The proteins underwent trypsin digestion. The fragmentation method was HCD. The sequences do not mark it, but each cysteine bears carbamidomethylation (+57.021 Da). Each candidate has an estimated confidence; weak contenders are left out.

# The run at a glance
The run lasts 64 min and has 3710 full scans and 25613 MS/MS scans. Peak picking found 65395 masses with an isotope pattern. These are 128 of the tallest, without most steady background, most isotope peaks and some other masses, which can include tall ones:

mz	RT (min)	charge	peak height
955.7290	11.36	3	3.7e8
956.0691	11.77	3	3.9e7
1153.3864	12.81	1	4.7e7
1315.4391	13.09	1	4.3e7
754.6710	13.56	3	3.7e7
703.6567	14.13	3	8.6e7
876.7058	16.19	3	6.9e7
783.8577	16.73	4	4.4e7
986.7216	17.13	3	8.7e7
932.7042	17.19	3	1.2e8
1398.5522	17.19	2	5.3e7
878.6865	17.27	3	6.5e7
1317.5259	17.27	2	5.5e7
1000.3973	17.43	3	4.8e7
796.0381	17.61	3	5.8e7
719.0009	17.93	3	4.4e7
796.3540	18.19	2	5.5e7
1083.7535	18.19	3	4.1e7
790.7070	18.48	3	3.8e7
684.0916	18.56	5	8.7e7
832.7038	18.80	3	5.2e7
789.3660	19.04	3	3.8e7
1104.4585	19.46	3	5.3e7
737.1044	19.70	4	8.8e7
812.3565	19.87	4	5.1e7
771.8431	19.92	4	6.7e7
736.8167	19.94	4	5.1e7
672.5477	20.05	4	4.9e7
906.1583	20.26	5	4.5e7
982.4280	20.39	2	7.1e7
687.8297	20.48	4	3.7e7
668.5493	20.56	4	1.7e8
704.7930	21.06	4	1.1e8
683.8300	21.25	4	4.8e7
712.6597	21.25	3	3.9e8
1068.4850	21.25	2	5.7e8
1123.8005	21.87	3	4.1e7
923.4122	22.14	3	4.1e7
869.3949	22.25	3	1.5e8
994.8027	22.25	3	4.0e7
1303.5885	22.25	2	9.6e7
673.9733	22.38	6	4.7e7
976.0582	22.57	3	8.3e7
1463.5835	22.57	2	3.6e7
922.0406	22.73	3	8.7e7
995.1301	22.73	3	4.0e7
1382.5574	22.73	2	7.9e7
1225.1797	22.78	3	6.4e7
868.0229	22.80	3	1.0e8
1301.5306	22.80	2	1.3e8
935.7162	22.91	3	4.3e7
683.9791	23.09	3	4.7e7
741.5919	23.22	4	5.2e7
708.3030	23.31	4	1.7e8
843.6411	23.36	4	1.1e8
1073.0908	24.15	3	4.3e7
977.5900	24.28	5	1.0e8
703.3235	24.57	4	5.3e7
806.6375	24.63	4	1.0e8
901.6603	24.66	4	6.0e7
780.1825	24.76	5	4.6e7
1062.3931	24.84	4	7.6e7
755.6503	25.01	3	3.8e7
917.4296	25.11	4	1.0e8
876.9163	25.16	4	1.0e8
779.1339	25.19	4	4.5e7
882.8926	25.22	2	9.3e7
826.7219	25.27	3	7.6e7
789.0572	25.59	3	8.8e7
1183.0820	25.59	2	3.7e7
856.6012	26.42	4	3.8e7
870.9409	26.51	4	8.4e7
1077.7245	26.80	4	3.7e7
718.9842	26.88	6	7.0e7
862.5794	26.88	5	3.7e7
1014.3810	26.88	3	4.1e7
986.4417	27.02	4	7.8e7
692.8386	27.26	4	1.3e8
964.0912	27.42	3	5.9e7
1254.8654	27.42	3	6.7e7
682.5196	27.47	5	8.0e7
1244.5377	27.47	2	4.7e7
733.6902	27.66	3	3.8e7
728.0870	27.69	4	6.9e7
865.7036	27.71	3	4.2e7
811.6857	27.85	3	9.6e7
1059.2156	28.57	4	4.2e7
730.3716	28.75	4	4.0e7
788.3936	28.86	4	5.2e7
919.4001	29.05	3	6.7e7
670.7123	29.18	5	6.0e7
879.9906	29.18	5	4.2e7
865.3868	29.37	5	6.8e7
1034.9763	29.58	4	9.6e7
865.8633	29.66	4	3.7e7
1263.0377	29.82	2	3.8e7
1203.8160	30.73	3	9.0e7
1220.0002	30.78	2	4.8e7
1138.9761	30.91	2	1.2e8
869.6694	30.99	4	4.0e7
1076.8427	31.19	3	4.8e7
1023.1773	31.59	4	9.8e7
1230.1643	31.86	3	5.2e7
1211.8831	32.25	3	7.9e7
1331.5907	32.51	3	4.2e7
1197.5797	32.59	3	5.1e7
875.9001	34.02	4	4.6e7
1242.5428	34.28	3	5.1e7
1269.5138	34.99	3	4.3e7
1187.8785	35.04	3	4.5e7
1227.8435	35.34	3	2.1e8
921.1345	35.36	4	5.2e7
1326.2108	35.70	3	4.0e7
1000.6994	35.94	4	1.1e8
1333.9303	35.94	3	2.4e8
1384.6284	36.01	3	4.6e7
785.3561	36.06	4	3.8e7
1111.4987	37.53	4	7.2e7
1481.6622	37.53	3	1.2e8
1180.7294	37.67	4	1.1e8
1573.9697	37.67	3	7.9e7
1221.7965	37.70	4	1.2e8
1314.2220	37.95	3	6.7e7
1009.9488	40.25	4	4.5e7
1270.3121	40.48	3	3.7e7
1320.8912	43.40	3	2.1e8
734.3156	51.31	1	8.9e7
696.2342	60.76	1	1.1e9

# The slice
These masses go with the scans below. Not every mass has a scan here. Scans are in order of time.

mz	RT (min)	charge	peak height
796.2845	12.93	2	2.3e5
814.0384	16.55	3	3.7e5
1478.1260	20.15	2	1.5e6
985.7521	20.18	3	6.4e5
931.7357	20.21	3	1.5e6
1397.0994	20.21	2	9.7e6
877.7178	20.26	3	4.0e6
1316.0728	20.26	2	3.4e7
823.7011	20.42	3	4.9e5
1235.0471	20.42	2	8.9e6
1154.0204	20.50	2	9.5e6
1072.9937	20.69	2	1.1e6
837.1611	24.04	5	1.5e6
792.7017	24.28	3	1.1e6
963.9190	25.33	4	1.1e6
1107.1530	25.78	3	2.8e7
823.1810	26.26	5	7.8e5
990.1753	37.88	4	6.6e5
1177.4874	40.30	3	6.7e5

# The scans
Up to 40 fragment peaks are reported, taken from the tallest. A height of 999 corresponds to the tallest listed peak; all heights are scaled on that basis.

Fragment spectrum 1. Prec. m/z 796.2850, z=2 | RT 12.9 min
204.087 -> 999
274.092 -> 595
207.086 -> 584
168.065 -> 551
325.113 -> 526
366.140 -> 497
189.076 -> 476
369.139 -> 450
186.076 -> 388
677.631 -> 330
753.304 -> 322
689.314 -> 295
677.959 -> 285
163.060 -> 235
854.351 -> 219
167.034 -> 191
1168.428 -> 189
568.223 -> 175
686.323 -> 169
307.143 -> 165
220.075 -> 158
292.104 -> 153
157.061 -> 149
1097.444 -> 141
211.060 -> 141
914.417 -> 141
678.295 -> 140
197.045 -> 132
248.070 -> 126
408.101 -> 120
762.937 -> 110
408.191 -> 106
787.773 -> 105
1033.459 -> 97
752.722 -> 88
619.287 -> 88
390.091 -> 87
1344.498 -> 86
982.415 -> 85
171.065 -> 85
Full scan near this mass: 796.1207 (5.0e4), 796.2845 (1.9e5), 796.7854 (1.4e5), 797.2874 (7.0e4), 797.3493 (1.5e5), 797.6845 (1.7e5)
Plausible peptides:
#1 CSCSDQTGQCTCK	very strong
Fragment matches:
204.087 -> 999 unassigned
274.092 -> 595 unassigned
207.086 -> 584 unassigned
168.065 -> 551 unassigned
325.113 -> 526 unassigned
366.140 -> 497 unassigned
189.076 -> 476 unassigned
369.139 -> 450 unassigned
186.076 -> 388 unassigned
677.631 -> 330 unassigned
753.304 -> 322 y6
689.314 -> 295 unassigned
677.959 -> 285 unassigned
163.060 -> 235 unassigned
854.351 -> 219 y7
167.034 -> 191 unassigned
1168.428 -> 189 unassigned
568.223 -> 175 y4
686.323 -> 169 unassigned
307.143 -> 165 y2
220.075 -> 158 a2
292.104 -> 153 unassigned
157.061 -> 149 unassigned
1097.444 -> 141 y9
211.060 -> 141 unassigned
914.417 -> 141 unassigned
678.295 -> 140 unassigned
197.045 -> 132 unassigned
248.070 -> 126 b2
408.101 -> 120 b3
762.937 -> 110 unassigned
408.191 -> 106 y3
787.773 -> 105 precursor-NH3^2+
1033.459 -> 97 unassigned
752.722 -> 88 unassigned
619.287 -> 88 unassigned
390.091 -> 87 b3-H2O
1344.498 -> 86 y11
982.415 -> 85 y8
171.065 -> 85 unassigned

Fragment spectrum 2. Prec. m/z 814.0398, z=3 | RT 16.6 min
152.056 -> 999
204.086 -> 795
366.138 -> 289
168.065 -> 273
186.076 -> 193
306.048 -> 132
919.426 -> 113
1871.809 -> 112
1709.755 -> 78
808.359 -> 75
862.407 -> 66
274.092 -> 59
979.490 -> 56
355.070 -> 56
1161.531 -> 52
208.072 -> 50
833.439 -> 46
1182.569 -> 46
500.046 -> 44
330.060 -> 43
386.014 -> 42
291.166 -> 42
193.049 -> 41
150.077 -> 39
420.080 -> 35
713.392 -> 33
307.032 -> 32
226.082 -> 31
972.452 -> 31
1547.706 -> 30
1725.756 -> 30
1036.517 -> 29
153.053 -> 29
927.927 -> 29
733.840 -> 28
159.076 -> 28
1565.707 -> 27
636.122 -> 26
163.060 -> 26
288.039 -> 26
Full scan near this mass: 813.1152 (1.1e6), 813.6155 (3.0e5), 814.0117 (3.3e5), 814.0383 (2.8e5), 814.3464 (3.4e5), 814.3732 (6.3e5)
Plausible peptides:
#1 TGNGGAQSQHQNVNQGPTCNVGSK	strong
Fragment matches:
152.056 -> 999 unassigned
204.086 -> 795 unassigned
366.138 -> 289 unassigned
168.065 -> 273 unassigned
186.076 -> 193 unassigned
306.048 -> 132 unassigned
919.426 -> 113 y9
1871.809 -> 112 unassigned
1709.755 -> 78 unassigned
808.359 -> 75 precursor-NH3^3+
862.407 -> 66 y8
274.092 -> 59 unassigned
979.490 -> 56 unassigned
355.070 -> 56 unassigned
1161.531 -> 52 y11
208.072 -> 50 unassigned
833.439 -> 46 unassigned
1182.569 -> 46 unassigned
500.046 -> 44 unassigned
330.060 -> 43 unassigned
386.014 -> 42 unassigned
291.166 -> 42 y3
193.049 -> 41 unassigned
150.077 -> 39 unassigned
420.080 -> 35 unassigned
713.392 -> 33 unassigned
307.032 -> 32 unassigned
226.082 -> 31 unassigned
972.452 -> 31 unassigned
1547.706 -> 30 unassigned
1725.756 -> 30 unassigned
1036.517 -> 29 unassigned
153.053 -> 29 unassigned
927.927 -> 29 y17^2+
733.840 -> 28 unassigned
159.076 -> 28 b2
1565.707 -> 27 unassigned
636.122 -> 26 unassigned
163.060 -> 26 unassigned
288.039 -> 26 unassigned

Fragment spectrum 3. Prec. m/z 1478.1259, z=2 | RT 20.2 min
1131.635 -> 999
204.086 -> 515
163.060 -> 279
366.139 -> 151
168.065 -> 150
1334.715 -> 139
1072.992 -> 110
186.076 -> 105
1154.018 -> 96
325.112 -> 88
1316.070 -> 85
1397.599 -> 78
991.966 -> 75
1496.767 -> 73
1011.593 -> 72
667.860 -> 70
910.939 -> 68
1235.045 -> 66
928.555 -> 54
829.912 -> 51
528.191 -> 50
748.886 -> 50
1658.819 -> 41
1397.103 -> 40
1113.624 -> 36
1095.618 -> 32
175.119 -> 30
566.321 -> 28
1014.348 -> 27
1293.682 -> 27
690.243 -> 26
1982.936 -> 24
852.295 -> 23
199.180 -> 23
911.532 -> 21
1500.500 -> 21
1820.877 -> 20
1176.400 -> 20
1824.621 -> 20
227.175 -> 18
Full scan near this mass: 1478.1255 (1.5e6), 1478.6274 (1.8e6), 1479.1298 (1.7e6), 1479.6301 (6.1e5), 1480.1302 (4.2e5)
Plausible peptides:
#1 IILNQTAR plus an N-glycan near 2027 Da; its composition is open	strong
Fragment matches:
1131.635 -> 999 Y1
204.086 -> 515 ox HexNAc
163.060 -> 279 unassigned
366.139 -> 151 ox HexHexNAc
168.065 -> 150 ox HexNAc-2H2O
1334.715 -> 139 Y2
1072.992 -> 110 unassigned
186.076 -> 105 ox HexNAc-H2O
1154.018 -> 96 unassigned
325.112 -> 88 unassigned
1316.070 -> 85 unassigned
1397.599 -> 78 unassigned
991.966 -> 75 unassigned
1496.767 -> 73 Y3
1011.593 -> 72 unassigned
667.860 -> 70 Y2^2+
910.939 -> 68 Y5^2+
1235.045 -> 66 unassigned
928.555 -> 54 Y0
829.912 -> 51 Y4^2+
528.191 -> 50 ox Hex2HexNAc
748.886 -> 50 Y3^2+
1658.819 -> 41 Y4
1397.103 -> 40 unassigned
1113.624 -> 36 unassigned
1095.618 -> 32 unassigned
175.119 -> 30 y1
566.321 -> 28 Y1^2+
1014.348 -> 27 unassigned
1293.682 -> 27 unassigned
690.243 -> 26 unassigned
1982.936 -> 24 unassigned
852.295 -> 23 unassigned
199.180 -> 23 a2
911.532 -> 21 unassigned
1500.500 -> 21 unassigned
1820.877 -> 20 Y5
1176.400 -> 20 unassigned
1824.621 -> 20 unassigned
227.175 -> 18 b2

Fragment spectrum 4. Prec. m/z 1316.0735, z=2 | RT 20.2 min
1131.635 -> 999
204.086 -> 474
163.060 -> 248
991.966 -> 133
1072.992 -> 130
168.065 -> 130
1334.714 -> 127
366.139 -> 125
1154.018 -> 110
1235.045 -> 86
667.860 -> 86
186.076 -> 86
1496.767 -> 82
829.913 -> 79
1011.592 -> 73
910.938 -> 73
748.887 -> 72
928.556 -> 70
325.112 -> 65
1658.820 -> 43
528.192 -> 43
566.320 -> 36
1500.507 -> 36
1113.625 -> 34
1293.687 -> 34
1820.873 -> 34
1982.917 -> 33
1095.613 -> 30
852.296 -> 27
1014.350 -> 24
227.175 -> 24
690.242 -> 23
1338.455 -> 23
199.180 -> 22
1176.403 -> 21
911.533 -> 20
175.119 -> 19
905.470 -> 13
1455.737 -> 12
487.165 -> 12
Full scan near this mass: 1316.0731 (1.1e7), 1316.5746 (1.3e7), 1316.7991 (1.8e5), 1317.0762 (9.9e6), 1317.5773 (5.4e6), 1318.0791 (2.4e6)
Plausible peptides:
#1 IILN[Glycan:HexNAc2Hex8]QTAR	strong
Fragment matches:
1131.635 -> 999 Y1
204.086 -> 474 ox HexNAc
163.060 -> 248 unassigned
991.966 -> 133 unassigned
1072.992 -> 130 unassigned
168.065 -> 130 ox HexNAc-2H2O
1334.714 -> 127 Y2
366.139 -> 125 ox HexHexNAc
1154.018 -> 110 unassigned
1235.045 -> 86 unassigned
667.860 -> 86 Y2^2+
186.076 -> 86 ox HexNAc-H2O
1496.767 -> 82 Y3
829.913 -> 79 Y4^2+
1011.592 -> 73 unassigned
910.938 -> 73 Y5^2+
748.887 -> 72 Y3^2+
928.556 -> 70 Y0
325.112 -> 65 unassigned
1658.820 -> 43 Y4
528.192 -> 43 ox Hex2HexNAc
566.320 -> 36 Y1^2+
1500.507 -> 36 unassigned
1113.625 -> 34 unassigned
1293.687 -> 34 unassigned
1820.873 -> 34 Y5
1982.917 -> 33 unassigned
1095.613 -> 30 unassigned
852.296 -> 27 unassigned
1014.350 -> 24 unassigned
227.175 -> 24 b2
690.242 -> 23 unassigned
1338.455 -> 23 unassigned
199.180 -> 22 a2
1176.403 -> 21 unassigned
911.533 -> 20 unassigned
175.119 -> 19 y1
905.470 -> 13 unassigned
1455.737 -> 12 unassigned
487.165 -> 12 unassigned

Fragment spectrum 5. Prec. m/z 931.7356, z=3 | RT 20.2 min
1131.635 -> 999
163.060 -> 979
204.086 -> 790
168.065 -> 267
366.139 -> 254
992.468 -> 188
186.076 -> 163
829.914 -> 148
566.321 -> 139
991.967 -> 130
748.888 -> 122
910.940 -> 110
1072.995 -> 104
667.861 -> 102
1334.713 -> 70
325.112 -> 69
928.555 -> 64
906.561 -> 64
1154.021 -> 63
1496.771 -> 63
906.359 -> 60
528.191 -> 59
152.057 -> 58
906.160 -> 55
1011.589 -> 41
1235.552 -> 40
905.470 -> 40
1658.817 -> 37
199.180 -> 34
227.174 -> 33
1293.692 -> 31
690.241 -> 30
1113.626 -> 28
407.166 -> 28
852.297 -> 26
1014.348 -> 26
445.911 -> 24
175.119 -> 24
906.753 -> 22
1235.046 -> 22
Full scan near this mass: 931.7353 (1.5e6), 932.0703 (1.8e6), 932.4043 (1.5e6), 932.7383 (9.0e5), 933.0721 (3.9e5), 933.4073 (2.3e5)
Plausible peptides:
#1 IILNQTAR with an N-glycan of about 1865 Da, composition not settled	strong
Fragment matches:
1131.635 -> 999 Y1
163.060 -> 979 unassigned
204.086 -> 790 ox HexNAc
168.065 -> 267 ox HexNAc-2H2O
366.139 -> 254 ox HexHexNAc
992.468 -> 188 unassigned
186.076 -> 163 ox HexNAc-H2O
829.914 -> 148 Y4^2+
566.321 -> 139 Y1^2+
991.967 -> 130 unassigned
748.888 -> 122 Y3^2+
910.940 -> 110 Y5^2+
1072.995 -> 104 unassigned
667.861 -> 102 Y2^2+
1334.713 -> 70 Y2
325.112 -> 69 unassigned
928.555 -> 64 Y0
906.561 -> 64 unassigned
1154.021 -> 63 unassigned
1496.771 -> 63 Y3
906.359 -> 60 unassigned
528.191 -> 59 ox Hex2HexNAc
152.057 -> 58 unassigned
906.160 -> 55 unassigned
1011.589 -> 41 unassigned
1235.552 -> 40 unassigned
905.470 -> 40 unassigned
1658.817 -> 37 Y4
199.180 -> 34 a2
227.174 -> 33 b2
1293.692 -> 31 unassigned
690.241 -> 30 unassigned
1113.626 -> 28 unassigned
407.166 -> 28 unassigned
852.297 -> 26 unassigned
1014.348 -> 26 unassigned
445.911 -> 24 unassigned
175.119 -> 24 y1
906.753 -> 22 unassigned
1235.046 -> 22 unassigned

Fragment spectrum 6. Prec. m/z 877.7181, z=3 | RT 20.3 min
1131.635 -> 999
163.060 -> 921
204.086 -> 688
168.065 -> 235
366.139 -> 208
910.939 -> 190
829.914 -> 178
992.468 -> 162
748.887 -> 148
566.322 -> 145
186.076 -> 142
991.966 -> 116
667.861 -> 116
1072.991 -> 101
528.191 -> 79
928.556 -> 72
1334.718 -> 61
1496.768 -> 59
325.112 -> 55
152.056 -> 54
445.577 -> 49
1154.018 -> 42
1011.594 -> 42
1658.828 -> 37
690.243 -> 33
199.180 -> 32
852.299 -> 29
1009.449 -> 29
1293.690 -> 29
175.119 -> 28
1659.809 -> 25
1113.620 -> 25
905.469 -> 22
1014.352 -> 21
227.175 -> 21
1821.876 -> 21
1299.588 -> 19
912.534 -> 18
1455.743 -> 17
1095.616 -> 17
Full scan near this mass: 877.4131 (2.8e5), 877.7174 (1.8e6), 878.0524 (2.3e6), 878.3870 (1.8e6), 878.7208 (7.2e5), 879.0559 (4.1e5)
Plausible peptides:
#1 IILN[Glycan:HexNAc2Hex8]QTAR	strong
Fragment matches:
1131.635 -> 999 Y1
163.060 -> 921 unassigned
204.086 -> 688 ox HexNAc
168.065 -> 235 ox HexNAc-2H2O
366.139 -> 208 ox HexHexNAc
910.939 -> 190 Y5^2+
829.914 -> 178 Y4^2+
992.468 -> 162 unassigned
748.887 -> 148 Y3^2+
566.322 -> 145 Y1^2+
186.076 -> 142 ox HexNAc-H2O
991.966 -> 116 unassigned
667.861 -> 116 Y2^2+
1072.991 -> 101 unassigned
528.191 -> 79 ox Hex2HexNAc
928.556 -> 72 Y0
1334.718 -> 61 Y2
1496.768 -> 59 Y3
325.112 -> 55 unassigned
152.056 -> 54 unassigned
445.577 -> 49 Y2^3+
1154.018 -> 42 unassigned
1011.594 -> 42 unassigned
1658.828 -> 37 Y4
690.243 -> 33 unassigned
199.180 -> 32 a2
852.299 -> 29 unassigned
1009.449 -> 29 unassigned
1293.690 -> 29 unassigned
175.119 -> 28 y1
1659.809 -> 25 unassigned
1113.620 -> 25 unassigned
905.469 -> 22 unassigned
1014.352 -> 21 unassigned
227.175 -> 21 b2
1821.876 -> 21 unassigned
1299.588 -> 19 unassigned
912.534 -> 18 unassigned
1455.743 -> 17 unassigned
1095.616 -> 17 unassigned

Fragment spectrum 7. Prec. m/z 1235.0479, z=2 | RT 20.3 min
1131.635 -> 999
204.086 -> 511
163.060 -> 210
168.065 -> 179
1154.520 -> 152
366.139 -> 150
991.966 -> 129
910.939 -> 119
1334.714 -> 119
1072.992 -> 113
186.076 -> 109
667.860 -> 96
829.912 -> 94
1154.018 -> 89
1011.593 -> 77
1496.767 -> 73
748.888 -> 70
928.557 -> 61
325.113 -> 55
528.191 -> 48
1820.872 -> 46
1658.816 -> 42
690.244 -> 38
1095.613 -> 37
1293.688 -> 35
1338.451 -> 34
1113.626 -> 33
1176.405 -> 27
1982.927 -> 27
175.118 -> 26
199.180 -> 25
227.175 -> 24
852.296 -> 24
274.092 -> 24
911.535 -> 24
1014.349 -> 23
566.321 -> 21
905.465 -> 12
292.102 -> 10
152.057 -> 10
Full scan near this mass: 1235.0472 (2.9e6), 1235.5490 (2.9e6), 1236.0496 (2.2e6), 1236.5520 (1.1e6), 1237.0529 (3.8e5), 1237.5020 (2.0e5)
Plausible peptides:
#1 IILNQTAR with an N-glycan of about 1541 Da, composition not settled	strong
Fragment matches:
1131.635 -> 999 Y1
204.086 -> 511 ox HexNAc
163.060 -> 210 unassigned
168.065 -> 179 ox HexNAc-2H2O
1154.520 -> 152 unassigned
366.139 -> 150 ox HexHexNAc
991.966 -> 129 unassigned
910.939 -> 119 Y5^2+
1334.714 -> 119 Y2
1072.992 -> 113 unassigned
186.076 -> 109 ox HexNAc-H2O
667.860 -> 96 Y2^2+
829.912 -> 94 Y4^2+
1154.018 -> 89 unassigned
1011.593 -> 77 unassigned
1496.767 -> 73 Y3
748.888 -> 70 Y3^2+
928.557 -> 61 Y0
325.113 -> 55 unassigned
528.191 -> 48 ox Hex2HexNAc
1820.872 -> 46 Y5
1658.816 -> 42 Y4
690.244 -> 38 unassigned
1095.613 -> 37 unassigned
1293.688 -> 35 unassigned
1338.451 -> 34 unassigned
1113.626 -> 33 unassigned
1176.405 -> 27 unassigned
1982.927 -> 27 unassigned
175.118 -> 26 y1
199.180 -> 25 a2
227.175 -> 24 b2
852.296 -> 24 unassigned
274.092 -> 24 unassigned
911.535 -> 24 unassigned
1014.349 -> 23 unassigned
566.321 -> 21 Y1^2+
905.465 -> 12 unassigned
292.102 -> 10 unassigned
152.057 -> 10 unassigned

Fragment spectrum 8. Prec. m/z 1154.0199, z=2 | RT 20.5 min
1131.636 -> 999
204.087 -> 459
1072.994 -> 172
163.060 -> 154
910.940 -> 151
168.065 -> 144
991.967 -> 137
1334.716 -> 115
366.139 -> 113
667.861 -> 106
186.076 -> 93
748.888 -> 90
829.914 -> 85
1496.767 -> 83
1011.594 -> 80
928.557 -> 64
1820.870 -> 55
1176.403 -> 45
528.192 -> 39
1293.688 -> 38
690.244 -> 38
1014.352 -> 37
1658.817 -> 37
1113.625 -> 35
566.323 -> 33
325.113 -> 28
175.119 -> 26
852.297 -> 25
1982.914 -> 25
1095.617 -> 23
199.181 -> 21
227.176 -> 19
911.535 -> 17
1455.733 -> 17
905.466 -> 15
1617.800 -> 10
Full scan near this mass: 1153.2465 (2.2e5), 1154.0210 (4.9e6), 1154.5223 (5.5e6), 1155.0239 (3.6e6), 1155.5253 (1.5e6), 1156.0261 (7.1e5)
Plausible peptides:
#1 IILN[Glycan:HexNAc2Hex6]QTAR	strong
Fragment matches:
1131.636 -> 999 Y1
204.087 -> 459 ox HexNAc
1072.994 -> 172 unassigned
163.060 -> 154 unassigned
910.940 -> 151 Y5^2+
168.065 -> 144 ox HexNAc-2H2O
991.967 -> 137 unassigned
1334.716 -> 115 Y2
366.139 -> 113 ox HexHexNAc
667.861 -> 106 Y2^2+
186.076 -> 93 ox HexNAc-H2O
748.888 -> 90 Y3^2+
829.914 -> 85 Y4^2+
1496.767 -> 83 Y3
1011.594 -> 80 unassigned
928.557 -> 64 Y0
1820.870 -> 55 Y5
1176.403 -> 45 unassigned
528.192 -> 39 ox Hex2HexNAc
1293.688 -> 38 unassigned
690.244 -> 38 unassigned
1014.352 -> 37 unassigned
1658.817 -> 37 Y4
1113.625 -> 35 unassigned
566.323 -> 33 Y1^2+
325.113 -> 28 unassigned
175.119 -> 26 y1
852.297 -> 25 unassigned
1982.914 -> 25 unassigned
1095.617 -> 23 unassigned
199.181 -> 21 a2
227.176 -> 19 b2
911.535 -> 17 unassigned
1455.733 -> 17 unassigned
905.466 -> 15 unassigned
1617.800 -> 10 unassigned

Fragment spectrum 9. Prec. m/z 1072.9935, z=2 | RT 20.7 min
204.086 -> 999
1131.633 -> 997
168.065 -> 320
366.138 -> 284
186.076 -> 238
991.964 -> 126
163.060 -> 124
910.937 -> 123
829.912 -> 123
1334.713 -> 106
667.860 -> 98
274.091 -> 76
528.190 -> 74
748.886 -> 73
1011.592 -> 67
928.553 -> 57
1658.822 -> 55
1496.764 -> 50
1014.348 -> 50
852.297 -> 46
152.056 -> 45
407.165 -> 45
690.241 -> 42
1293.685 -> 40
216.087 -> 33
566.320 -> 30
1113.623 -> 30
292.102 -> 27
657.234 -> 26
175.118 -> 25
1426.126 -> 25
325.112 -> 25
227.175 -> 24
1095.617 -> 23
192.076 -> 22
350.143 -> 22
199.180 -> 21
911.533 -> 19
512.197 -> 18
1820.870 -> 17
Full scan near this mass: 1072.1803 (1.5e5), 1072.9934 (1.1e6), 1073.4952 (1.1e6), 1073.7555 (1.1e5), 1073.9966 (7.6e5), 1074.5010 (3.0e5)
Plausible peptides:
#1 IILNQTAR, glycosylated (about 1216 Da of glycan, composition uncertain)	strong
Fragment matches:
204.086 -> 999 ox HexNAc
1131.633 -> 997 Y1
168.065 -> 320 ox HexNAc-2H2O
366.138 -> 284 ox HexHexNAc
186.076 -> 238 ox HexNAc-H2O
991.964 -> 126 unassigned
163.060 -> 124 unassigned
910.937 -> 123 Y5^2+
829.912 -> 123 Y4^2+
1334.713 -> 106 Y2
667.860 -> 98 Y2^2+
274.091 -> 76 unassigned
528.190 -> 74 ox Hex2HexNAc
748.886 -> 73 Y3^2+
1011.592 -> 67 unassigned
928.553 -> 57 Y0
1658.822 -> 55 Y4
1496.764 -> 50 Y3
1014.348 -> 50 unassigned
852.297 -> 46 unassigned
152.056 -> 45 unassigned
407.165 -> 45 unassigned
690.241 -> 42 unassigned
1293.685 -> 40 unassigned
216.087 -> 33 unassigned
566.320 -> 30 Y1^2+
1113.623 -> 30 unassigned
292.102 -> 27 unassigned
657.234 -> 26 unassigned
175.118 -> 25 y1
1426.126 -> 25 unassigned
325.112 -> 25 unassigned
227.175 -> 24 b2
1095.617 -> 23 unassigned
192.076 -> 22 unassigned
350.143 -> 22 unassigned
199.180 -> 21 a2
911.533 -> 19 unassigned
512.197 -> 18 unassigned
1820.870 -> 17 Y5

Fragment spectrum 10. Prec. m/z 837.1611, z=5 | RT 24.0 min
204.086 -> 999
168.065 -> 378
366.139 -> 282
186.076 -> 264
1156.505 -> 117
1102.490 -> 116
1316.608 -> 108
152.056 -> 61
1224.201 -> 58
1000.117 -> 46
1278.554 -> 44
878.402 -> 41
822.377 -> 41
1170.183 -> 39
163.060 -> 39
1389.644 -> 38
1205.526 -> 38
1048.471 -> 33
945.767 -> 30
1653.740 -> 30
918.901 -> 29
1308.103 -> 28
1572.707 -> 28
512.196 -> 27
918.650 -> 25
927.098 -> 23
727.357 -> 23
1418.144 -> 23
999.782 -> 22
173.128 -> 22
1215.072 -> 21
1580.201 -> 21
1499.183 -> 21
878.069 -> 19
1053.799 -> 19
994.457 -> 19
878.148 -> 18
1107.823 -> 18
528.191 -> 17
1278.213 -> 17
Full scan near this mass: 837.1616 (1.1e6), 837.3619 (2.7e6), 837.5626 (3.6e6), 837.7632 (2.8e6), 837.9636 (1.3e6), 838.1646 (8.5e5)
Plausible peptides: no peptide assigned

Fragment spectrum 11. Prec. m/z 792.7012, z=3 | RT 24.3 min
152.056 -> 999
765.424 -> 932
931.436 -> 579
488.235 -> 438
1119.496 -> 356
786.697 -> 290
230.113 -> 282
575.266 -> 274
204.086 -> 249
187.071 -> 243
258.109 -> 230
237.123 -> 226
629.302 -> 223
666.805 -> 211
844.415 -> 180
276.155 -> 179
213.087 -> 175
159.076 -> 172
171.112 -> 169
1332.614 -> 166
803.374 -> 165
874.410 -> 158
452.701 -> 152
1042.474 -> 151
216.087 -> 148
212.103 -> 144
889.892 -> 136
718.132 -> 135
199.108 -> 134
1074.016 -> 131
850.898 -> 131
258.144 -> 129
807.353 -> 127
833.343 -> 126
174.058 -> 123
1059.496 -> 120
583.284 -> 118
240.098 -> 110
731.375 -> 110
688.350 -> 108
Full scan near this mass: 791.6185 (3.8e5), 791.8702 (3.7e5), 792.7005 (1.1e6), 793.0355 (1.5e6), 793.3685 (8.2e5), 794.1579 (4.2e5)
Plausible peptides:
#1 LKETCVSGEDPTQGADLSPDEK	strong
Fragment matches:
152.056 -> 999 unassigned
765.424 -> 932 unassigned
931.436 -> 579 y9
488.235 -> 438 y4
1119.496 -> 356 b10
786.697 -> 290 precursor-H2O^3+
230.113 -> 282 unassigned
575.266 -> 274 y5
204.086 -> 249 unassigned
187.071 -> 243 unassigned
258.109 -> 230 unassigned
237.123 -> 226 unassigned
629.302 -> 223 y12^2+
666.805 -> 211 unassigned
844.415 -> 180 unassigned
276.155 -> 179 y2
213.087 -> 175 unassigned
159.076 -> 172 unassigned
171.112 -> 169 unassigned
1332.614 -> 166 unassigned
803.374 -> 165 y7
874.410 -> 158 y8
452.701 -> 152 unassigned
1042.474 -> 151 y10-NH3
216.087 -> 148 unassigned
212.103 -> 144 unassigned
889.892 -> 136 unassigned
718.132 -> 135 unassigned
199.108 -> 134 unassigned
1074.016 -> 131 unassigned
850.898 -> 131 unassigned
258.144 -> 129 y2-H2O
807.353 -> 127 unassigned
833.343 -> 126 unassigned
174.058 -> 123 unassigned
1059.496 -> 120 y10
583.284 -> 118 unassigned
240.098 -> 110 unassigned
731.375 -> 110 b6
688.350 -> 108 y6

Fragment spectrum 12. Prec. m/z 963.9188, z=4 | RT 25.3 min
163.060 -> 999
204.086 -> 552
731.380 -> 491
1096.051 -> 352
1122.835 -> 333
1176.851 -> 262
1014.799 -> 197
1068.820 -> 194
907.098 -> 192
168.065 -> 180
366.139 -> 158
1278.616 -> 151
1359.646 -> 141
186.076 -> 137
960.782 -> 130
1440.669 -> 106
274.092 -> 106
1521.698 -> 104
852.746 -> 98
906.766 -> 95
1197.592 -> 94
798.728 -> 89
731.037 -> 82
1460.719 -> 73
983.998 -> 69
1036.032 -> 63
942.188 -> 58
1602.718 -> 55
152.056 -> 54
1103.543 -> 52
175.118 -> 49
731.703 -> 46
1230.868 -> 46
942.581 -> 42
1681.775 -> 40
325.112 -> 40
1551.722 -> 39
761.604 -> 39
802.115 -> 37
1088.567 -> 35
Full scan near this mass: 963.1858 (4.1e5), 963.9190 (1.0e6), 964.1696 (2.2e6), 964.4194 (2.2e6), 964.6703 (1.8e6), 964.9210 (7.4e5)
Plausible peptides: unknown

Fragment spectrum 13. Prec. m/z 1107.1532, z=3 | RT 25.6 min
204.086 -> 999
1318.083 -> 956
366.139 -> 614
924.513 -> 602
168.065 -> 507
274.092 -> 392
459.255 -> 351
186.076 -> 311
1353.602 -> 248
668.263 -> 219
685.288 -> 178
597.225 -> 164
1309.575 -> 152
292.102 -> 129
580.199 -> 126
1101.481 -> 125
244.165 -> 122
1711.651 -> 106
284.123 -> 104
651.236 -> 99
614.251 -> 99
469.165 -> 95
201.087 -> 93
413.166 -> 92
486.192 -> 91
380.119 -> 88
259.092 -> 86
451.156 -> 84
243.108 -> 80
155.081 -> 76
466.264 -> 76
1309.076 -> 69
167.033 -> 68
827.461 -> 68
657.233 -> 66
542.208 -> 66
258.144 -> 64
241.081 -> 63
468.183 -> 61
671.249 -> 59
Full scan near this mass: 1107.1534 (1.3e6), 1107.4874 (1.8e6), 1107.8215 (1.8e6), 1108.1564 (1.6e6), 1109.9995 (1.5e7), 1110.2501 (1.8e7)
Plausible peptides:
#1 AEGNNQAPGEEEEEEEEATNTHPPASLPSQK	weak
Fragment matches:
204.086 -> 999 unassigned
1318.083 -> 956 y24^2+
366.139 -> 614 unassigned
924.513 -> 602 y9
168.065 -> 507 unassigned
274.092 -> 392 unassigned
459.255 -> 351 y4
186.076 -> 311 unassigned
1353.602 -> 248 y25^2+
668.263 -> 219 b7-NH3
685.288 -> 178 b7
597.225 -> 164 b6-NH3
1309.575 -> 152 y24-NH3^2+
292.102 -> 129 unassigned
580.199 -> 126 unassigned
1101.481 -> 125 precursor-NH3^3+
244.165 -> 122 unassigned
1711.651 -> 106 unassigned
284.123 -> 104 int. PGE
651.236 -> 99 unassigned
614.251 -> 99 b6
469.165 -> 95 b5-NH3
201.087 -> 93 b2
413.166 -> 92 int. PGEE
486.192 -> 91 b5
380.119 -> 88 unassigned
259.092 -> 86 int. EE
451.156 -> 84 unassigned
243.108 -> 80 int. NQ
155.081 -> 76 int. PG
466.264 -> 76 int. PPASL
1309.076 -> 69 y24-H2O^2+
167.033 -> 68 unassigned
827.461 -> 68 y8
657.233 -> 66 unassigned
542.208 -> 66 int. PGEEE
258.144 -> 64 y2-NH3
241.081 -> 63 int. EE-H2O
468.183 -> 61 b5-H2O
671.249 -> 59 int. PGEEEE

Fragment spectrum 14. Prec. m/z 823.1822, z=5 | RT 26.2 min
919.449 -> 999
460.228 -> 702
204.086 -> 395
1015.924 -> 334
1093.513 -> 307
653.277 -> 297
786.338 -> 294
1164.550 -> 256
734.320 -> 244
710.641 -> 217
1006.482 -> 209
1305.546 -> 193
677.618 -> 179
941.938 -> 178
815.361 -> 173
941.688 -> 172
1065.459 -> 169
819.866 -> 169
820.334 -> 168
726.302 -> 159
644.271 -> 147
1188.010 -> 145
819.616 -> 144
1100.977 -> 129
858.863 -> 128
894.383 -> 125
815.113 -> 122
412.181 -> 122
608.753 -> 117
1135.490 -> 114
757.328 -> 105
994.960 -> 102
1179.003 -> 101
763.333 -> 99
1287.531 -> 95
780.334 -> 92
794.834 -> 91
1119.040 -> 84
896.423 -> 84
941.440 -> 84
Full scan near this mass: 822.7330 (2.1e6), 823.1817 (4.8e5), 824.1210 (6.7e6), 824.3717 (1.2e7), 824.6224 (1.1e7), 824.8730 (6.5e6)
Plausible peptides:
#1 EFHHGPDPTDTAPGEQAQDVASSPPESSFQKLAPSEYR at M+2	strong
Fragment matches:
919.449 -> 999 unassigned
460.228 -> 702 unassigned
204.086 -> 395 unassigned
1015.924 -> 334 b19^2+
1093.513 -> 307 unassigned
653.277 -> 297 b12^2+
786.338 -> 294 unassigned
1164.550 -> 256 unassigned
734.320 -> 244 b21^3+
710.641 -> 217 b20^3+
1006.482 -> 209 unassigned
1305.546 -> 193 b12
677.618 -> 179 b19^3+
941.938 -> 178 unassigned
815.361 -> 173 unassigned
941.688 -> 172 unassigned
1065.459 -> 169 b20^2+
819.866 -> 169 unassigned
820.334 -> 168 b7
726.302 -> 159 unassigned
644.271 -> 147 b12-H2O^2+
1188.010 -> 145 b23^2+
819.616 -> 144 unassigned
1100.977 -> 129 b21^2+
858.863 -> 128 b16^2+
894.383 -> 125 b17^2+
815.113 -> 122 unassigned
412.181 -> 122 int. PGEQ
608.753 -> 117 b11-H2O^2+
1135.490 -> 114 b22-H2O^2+
757.328 -> 105 unassigned
994.960 -> 102 unassigned
1179.003 -> 101 b23-H2O^2+
763.333 -> 99 b22^3+
1287.531 -> 95 b12-H2O
780.334 -> 92 unassigned
794.834 -> 91 b15^2+
1119.040 -> 84 unassigned
896.423 -> 84 unassigned
941.440 -> 84 unassigned

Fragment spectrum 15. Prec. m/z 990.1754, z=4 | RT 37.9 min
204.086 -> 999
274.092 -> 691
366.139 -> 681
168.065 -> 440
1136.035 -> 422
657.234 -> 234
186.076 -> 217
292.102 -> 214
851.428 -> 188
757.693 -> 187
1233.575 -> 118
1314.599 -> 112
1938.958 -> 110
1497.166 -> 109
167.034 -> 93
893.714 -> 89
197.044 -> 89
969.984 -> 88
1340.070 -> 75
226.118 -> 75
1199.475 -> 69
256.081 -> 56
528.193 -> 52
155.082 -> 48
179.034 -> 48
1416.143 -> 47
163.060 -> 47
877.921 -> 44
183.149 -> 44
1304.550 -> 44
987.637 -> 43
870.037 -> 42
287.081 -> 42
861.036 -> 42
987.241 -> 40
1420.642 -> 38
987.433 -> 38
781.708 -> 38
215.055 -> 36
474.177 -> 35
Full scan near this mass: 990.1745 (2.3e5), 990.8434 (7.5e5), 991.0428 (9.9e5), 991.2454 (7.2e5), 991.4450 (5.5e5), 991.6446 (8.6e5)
Plausible peptides: no confident match

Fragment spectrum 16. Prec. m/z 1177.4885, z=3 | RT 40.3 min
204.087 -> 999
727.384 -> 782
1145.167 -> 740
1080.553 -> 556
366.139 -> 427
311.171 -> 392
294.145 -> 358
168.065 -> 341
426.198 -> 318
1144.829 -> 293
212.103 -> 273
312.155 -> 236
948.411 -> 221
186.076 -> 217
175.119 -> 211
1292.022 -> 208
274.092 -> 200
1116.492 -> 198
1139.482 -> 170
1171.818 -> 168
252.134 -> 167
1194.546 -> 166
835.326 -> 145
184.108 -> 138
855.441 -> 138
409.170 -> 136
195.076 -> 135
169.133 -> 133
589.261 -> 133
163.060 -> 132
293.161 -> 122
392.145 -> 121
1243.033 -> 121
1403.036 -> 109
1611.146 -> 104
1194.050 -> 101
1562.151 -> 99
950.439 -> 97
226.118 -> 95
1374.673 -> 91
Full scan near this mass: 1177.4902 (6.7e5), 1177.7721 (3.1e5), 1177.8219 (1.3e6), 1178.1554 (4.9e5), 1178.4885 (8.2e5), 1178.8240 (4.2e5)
Plausible peptides:
#1 NPVDYMDLPFSSS[Phospho]PS[Phospho]RSATAS[Phospho]PQQPQAQQR	very weak
#2 NPVDYMDLPFSSS[Phospho]PSRS[Phospho]ATAS[Phospho]PQQPQAQQR	very weak
#3 NPVDYMDLPFSSS[Phospho]PSRSAT[Phospho]AS[Phospho]PQQPQAQQR	very weak
#4 NPVDYMDLPFS[Phospho]SSPSRS[Phospho]ATAS[Phospho]PQQPQAQQR	very weak
Fragment matches for the first candidate:
204.087 -> 999 unassigned
727.384 -> 782 y6
1145.167 -> 740 precursor-H3PO4^3+ isotope
1080.553 -> 556 y9
366.139 -> 427 unassigned
311.171 -> 392 b3
294.145 -> 358 b3-NH3
168.065 -> 341 unassigned
426.198 -> 318 b4
1144.829 -> 293 precursor-H3PO4^3+
212.103 -> 273 b2
312.155 -> 236 int. PVD
948.411 -> 221 b8
186.076 -> 217 unassigned
175.119 -> 211 y1
1292.022 -> 208 y22^2+
274.092 -> 200 unassigned
1116.492 -> 198 unassigned
1139.482 -> 170 unassigned
1171.818 -> 168 precursor-NH3^3+
252.134 -> 167 unassigned
1194.546 -> 166 unassigned
835.326 -> 145 b7
184.108 -> 138 a2
855.441 -> 138 y7
409.170 -> 136 b4-NH3
195.076 -> 135 b2-NH3
169.133 -> 133 unassigned
589.261 -> 133 b5
163.060 -> 132 unassigned
293.161 -> 122 b3-H2O
392.145 -> 121 unassigned
1243.033 -> 121 y22-H3PO4^2+
1403.036 -> 109 unassigned
1611.146 -> 104 unassigned
1194.050 -> 101 unassigned
1562.151 -> 99 unassigned
950.439 -> 97 y17-H3PO4^2+
226.118 -> 95 int. PQ
1374.673 -> 91 unassigned

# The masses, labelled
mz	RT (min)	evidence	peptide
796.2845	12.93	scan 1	CSCSDQTGQCTCK
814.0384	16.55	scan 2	TGNGGAQSQHQNVNQGPTCNVGSK
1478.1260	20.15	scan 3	IILNQTAR carrying about 2027 Da of N-glycan of unsettled composition
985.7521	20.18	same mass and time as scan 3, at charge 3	IILNQTAR with an N-glycan of about 2027 Da, composition not settled
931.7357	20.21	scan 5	IILNQTAR, glycosylated (about 1865 Da of glycan, composition uncertain)
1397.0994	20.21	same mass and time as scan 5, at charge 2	IILNQTAR plus an N-glycan near 1865 Da; its composition is open
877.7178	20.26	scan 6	IILN[Glycan:HexNAc2Hex8]QTAR
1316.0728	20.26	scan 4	IILN[Glycan:HexNAc2Hex8]QTAR
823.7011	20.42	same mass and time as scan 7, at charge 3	IILNQTAR carrying about 1541 Da of N-glycan of unsettled composition
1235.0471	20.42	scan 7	IILNQTAR plus an N-glycan near 1541 Da; its composition is open
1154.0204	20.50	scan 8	IILN[Glycan:HexNAc2Hex6]QTAR
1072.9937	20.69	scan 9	IILNQTAR carrying about 1216 Da of N-glycan of unsettled composition
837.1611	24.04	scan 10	not assigned
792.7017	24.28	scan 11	LKETCVSGEDPTQGADLSPDEK
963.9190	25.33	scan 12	not assigned
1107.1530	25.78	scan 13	AEGNNQAPGEEEEEEEEATNTHPPASLPSQK (uncertain)
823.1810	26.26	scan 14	EFHHGPDPTDTAPGEQAQDVASSPPESSFQKLAPSEYR at M+2
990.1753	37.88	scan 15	not assigned
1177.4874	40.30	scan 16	NPVDYMDLPFSSS[Phospho]PS[Phospho]RSATAS[Phospho]PQQPQAQQR (only a guess)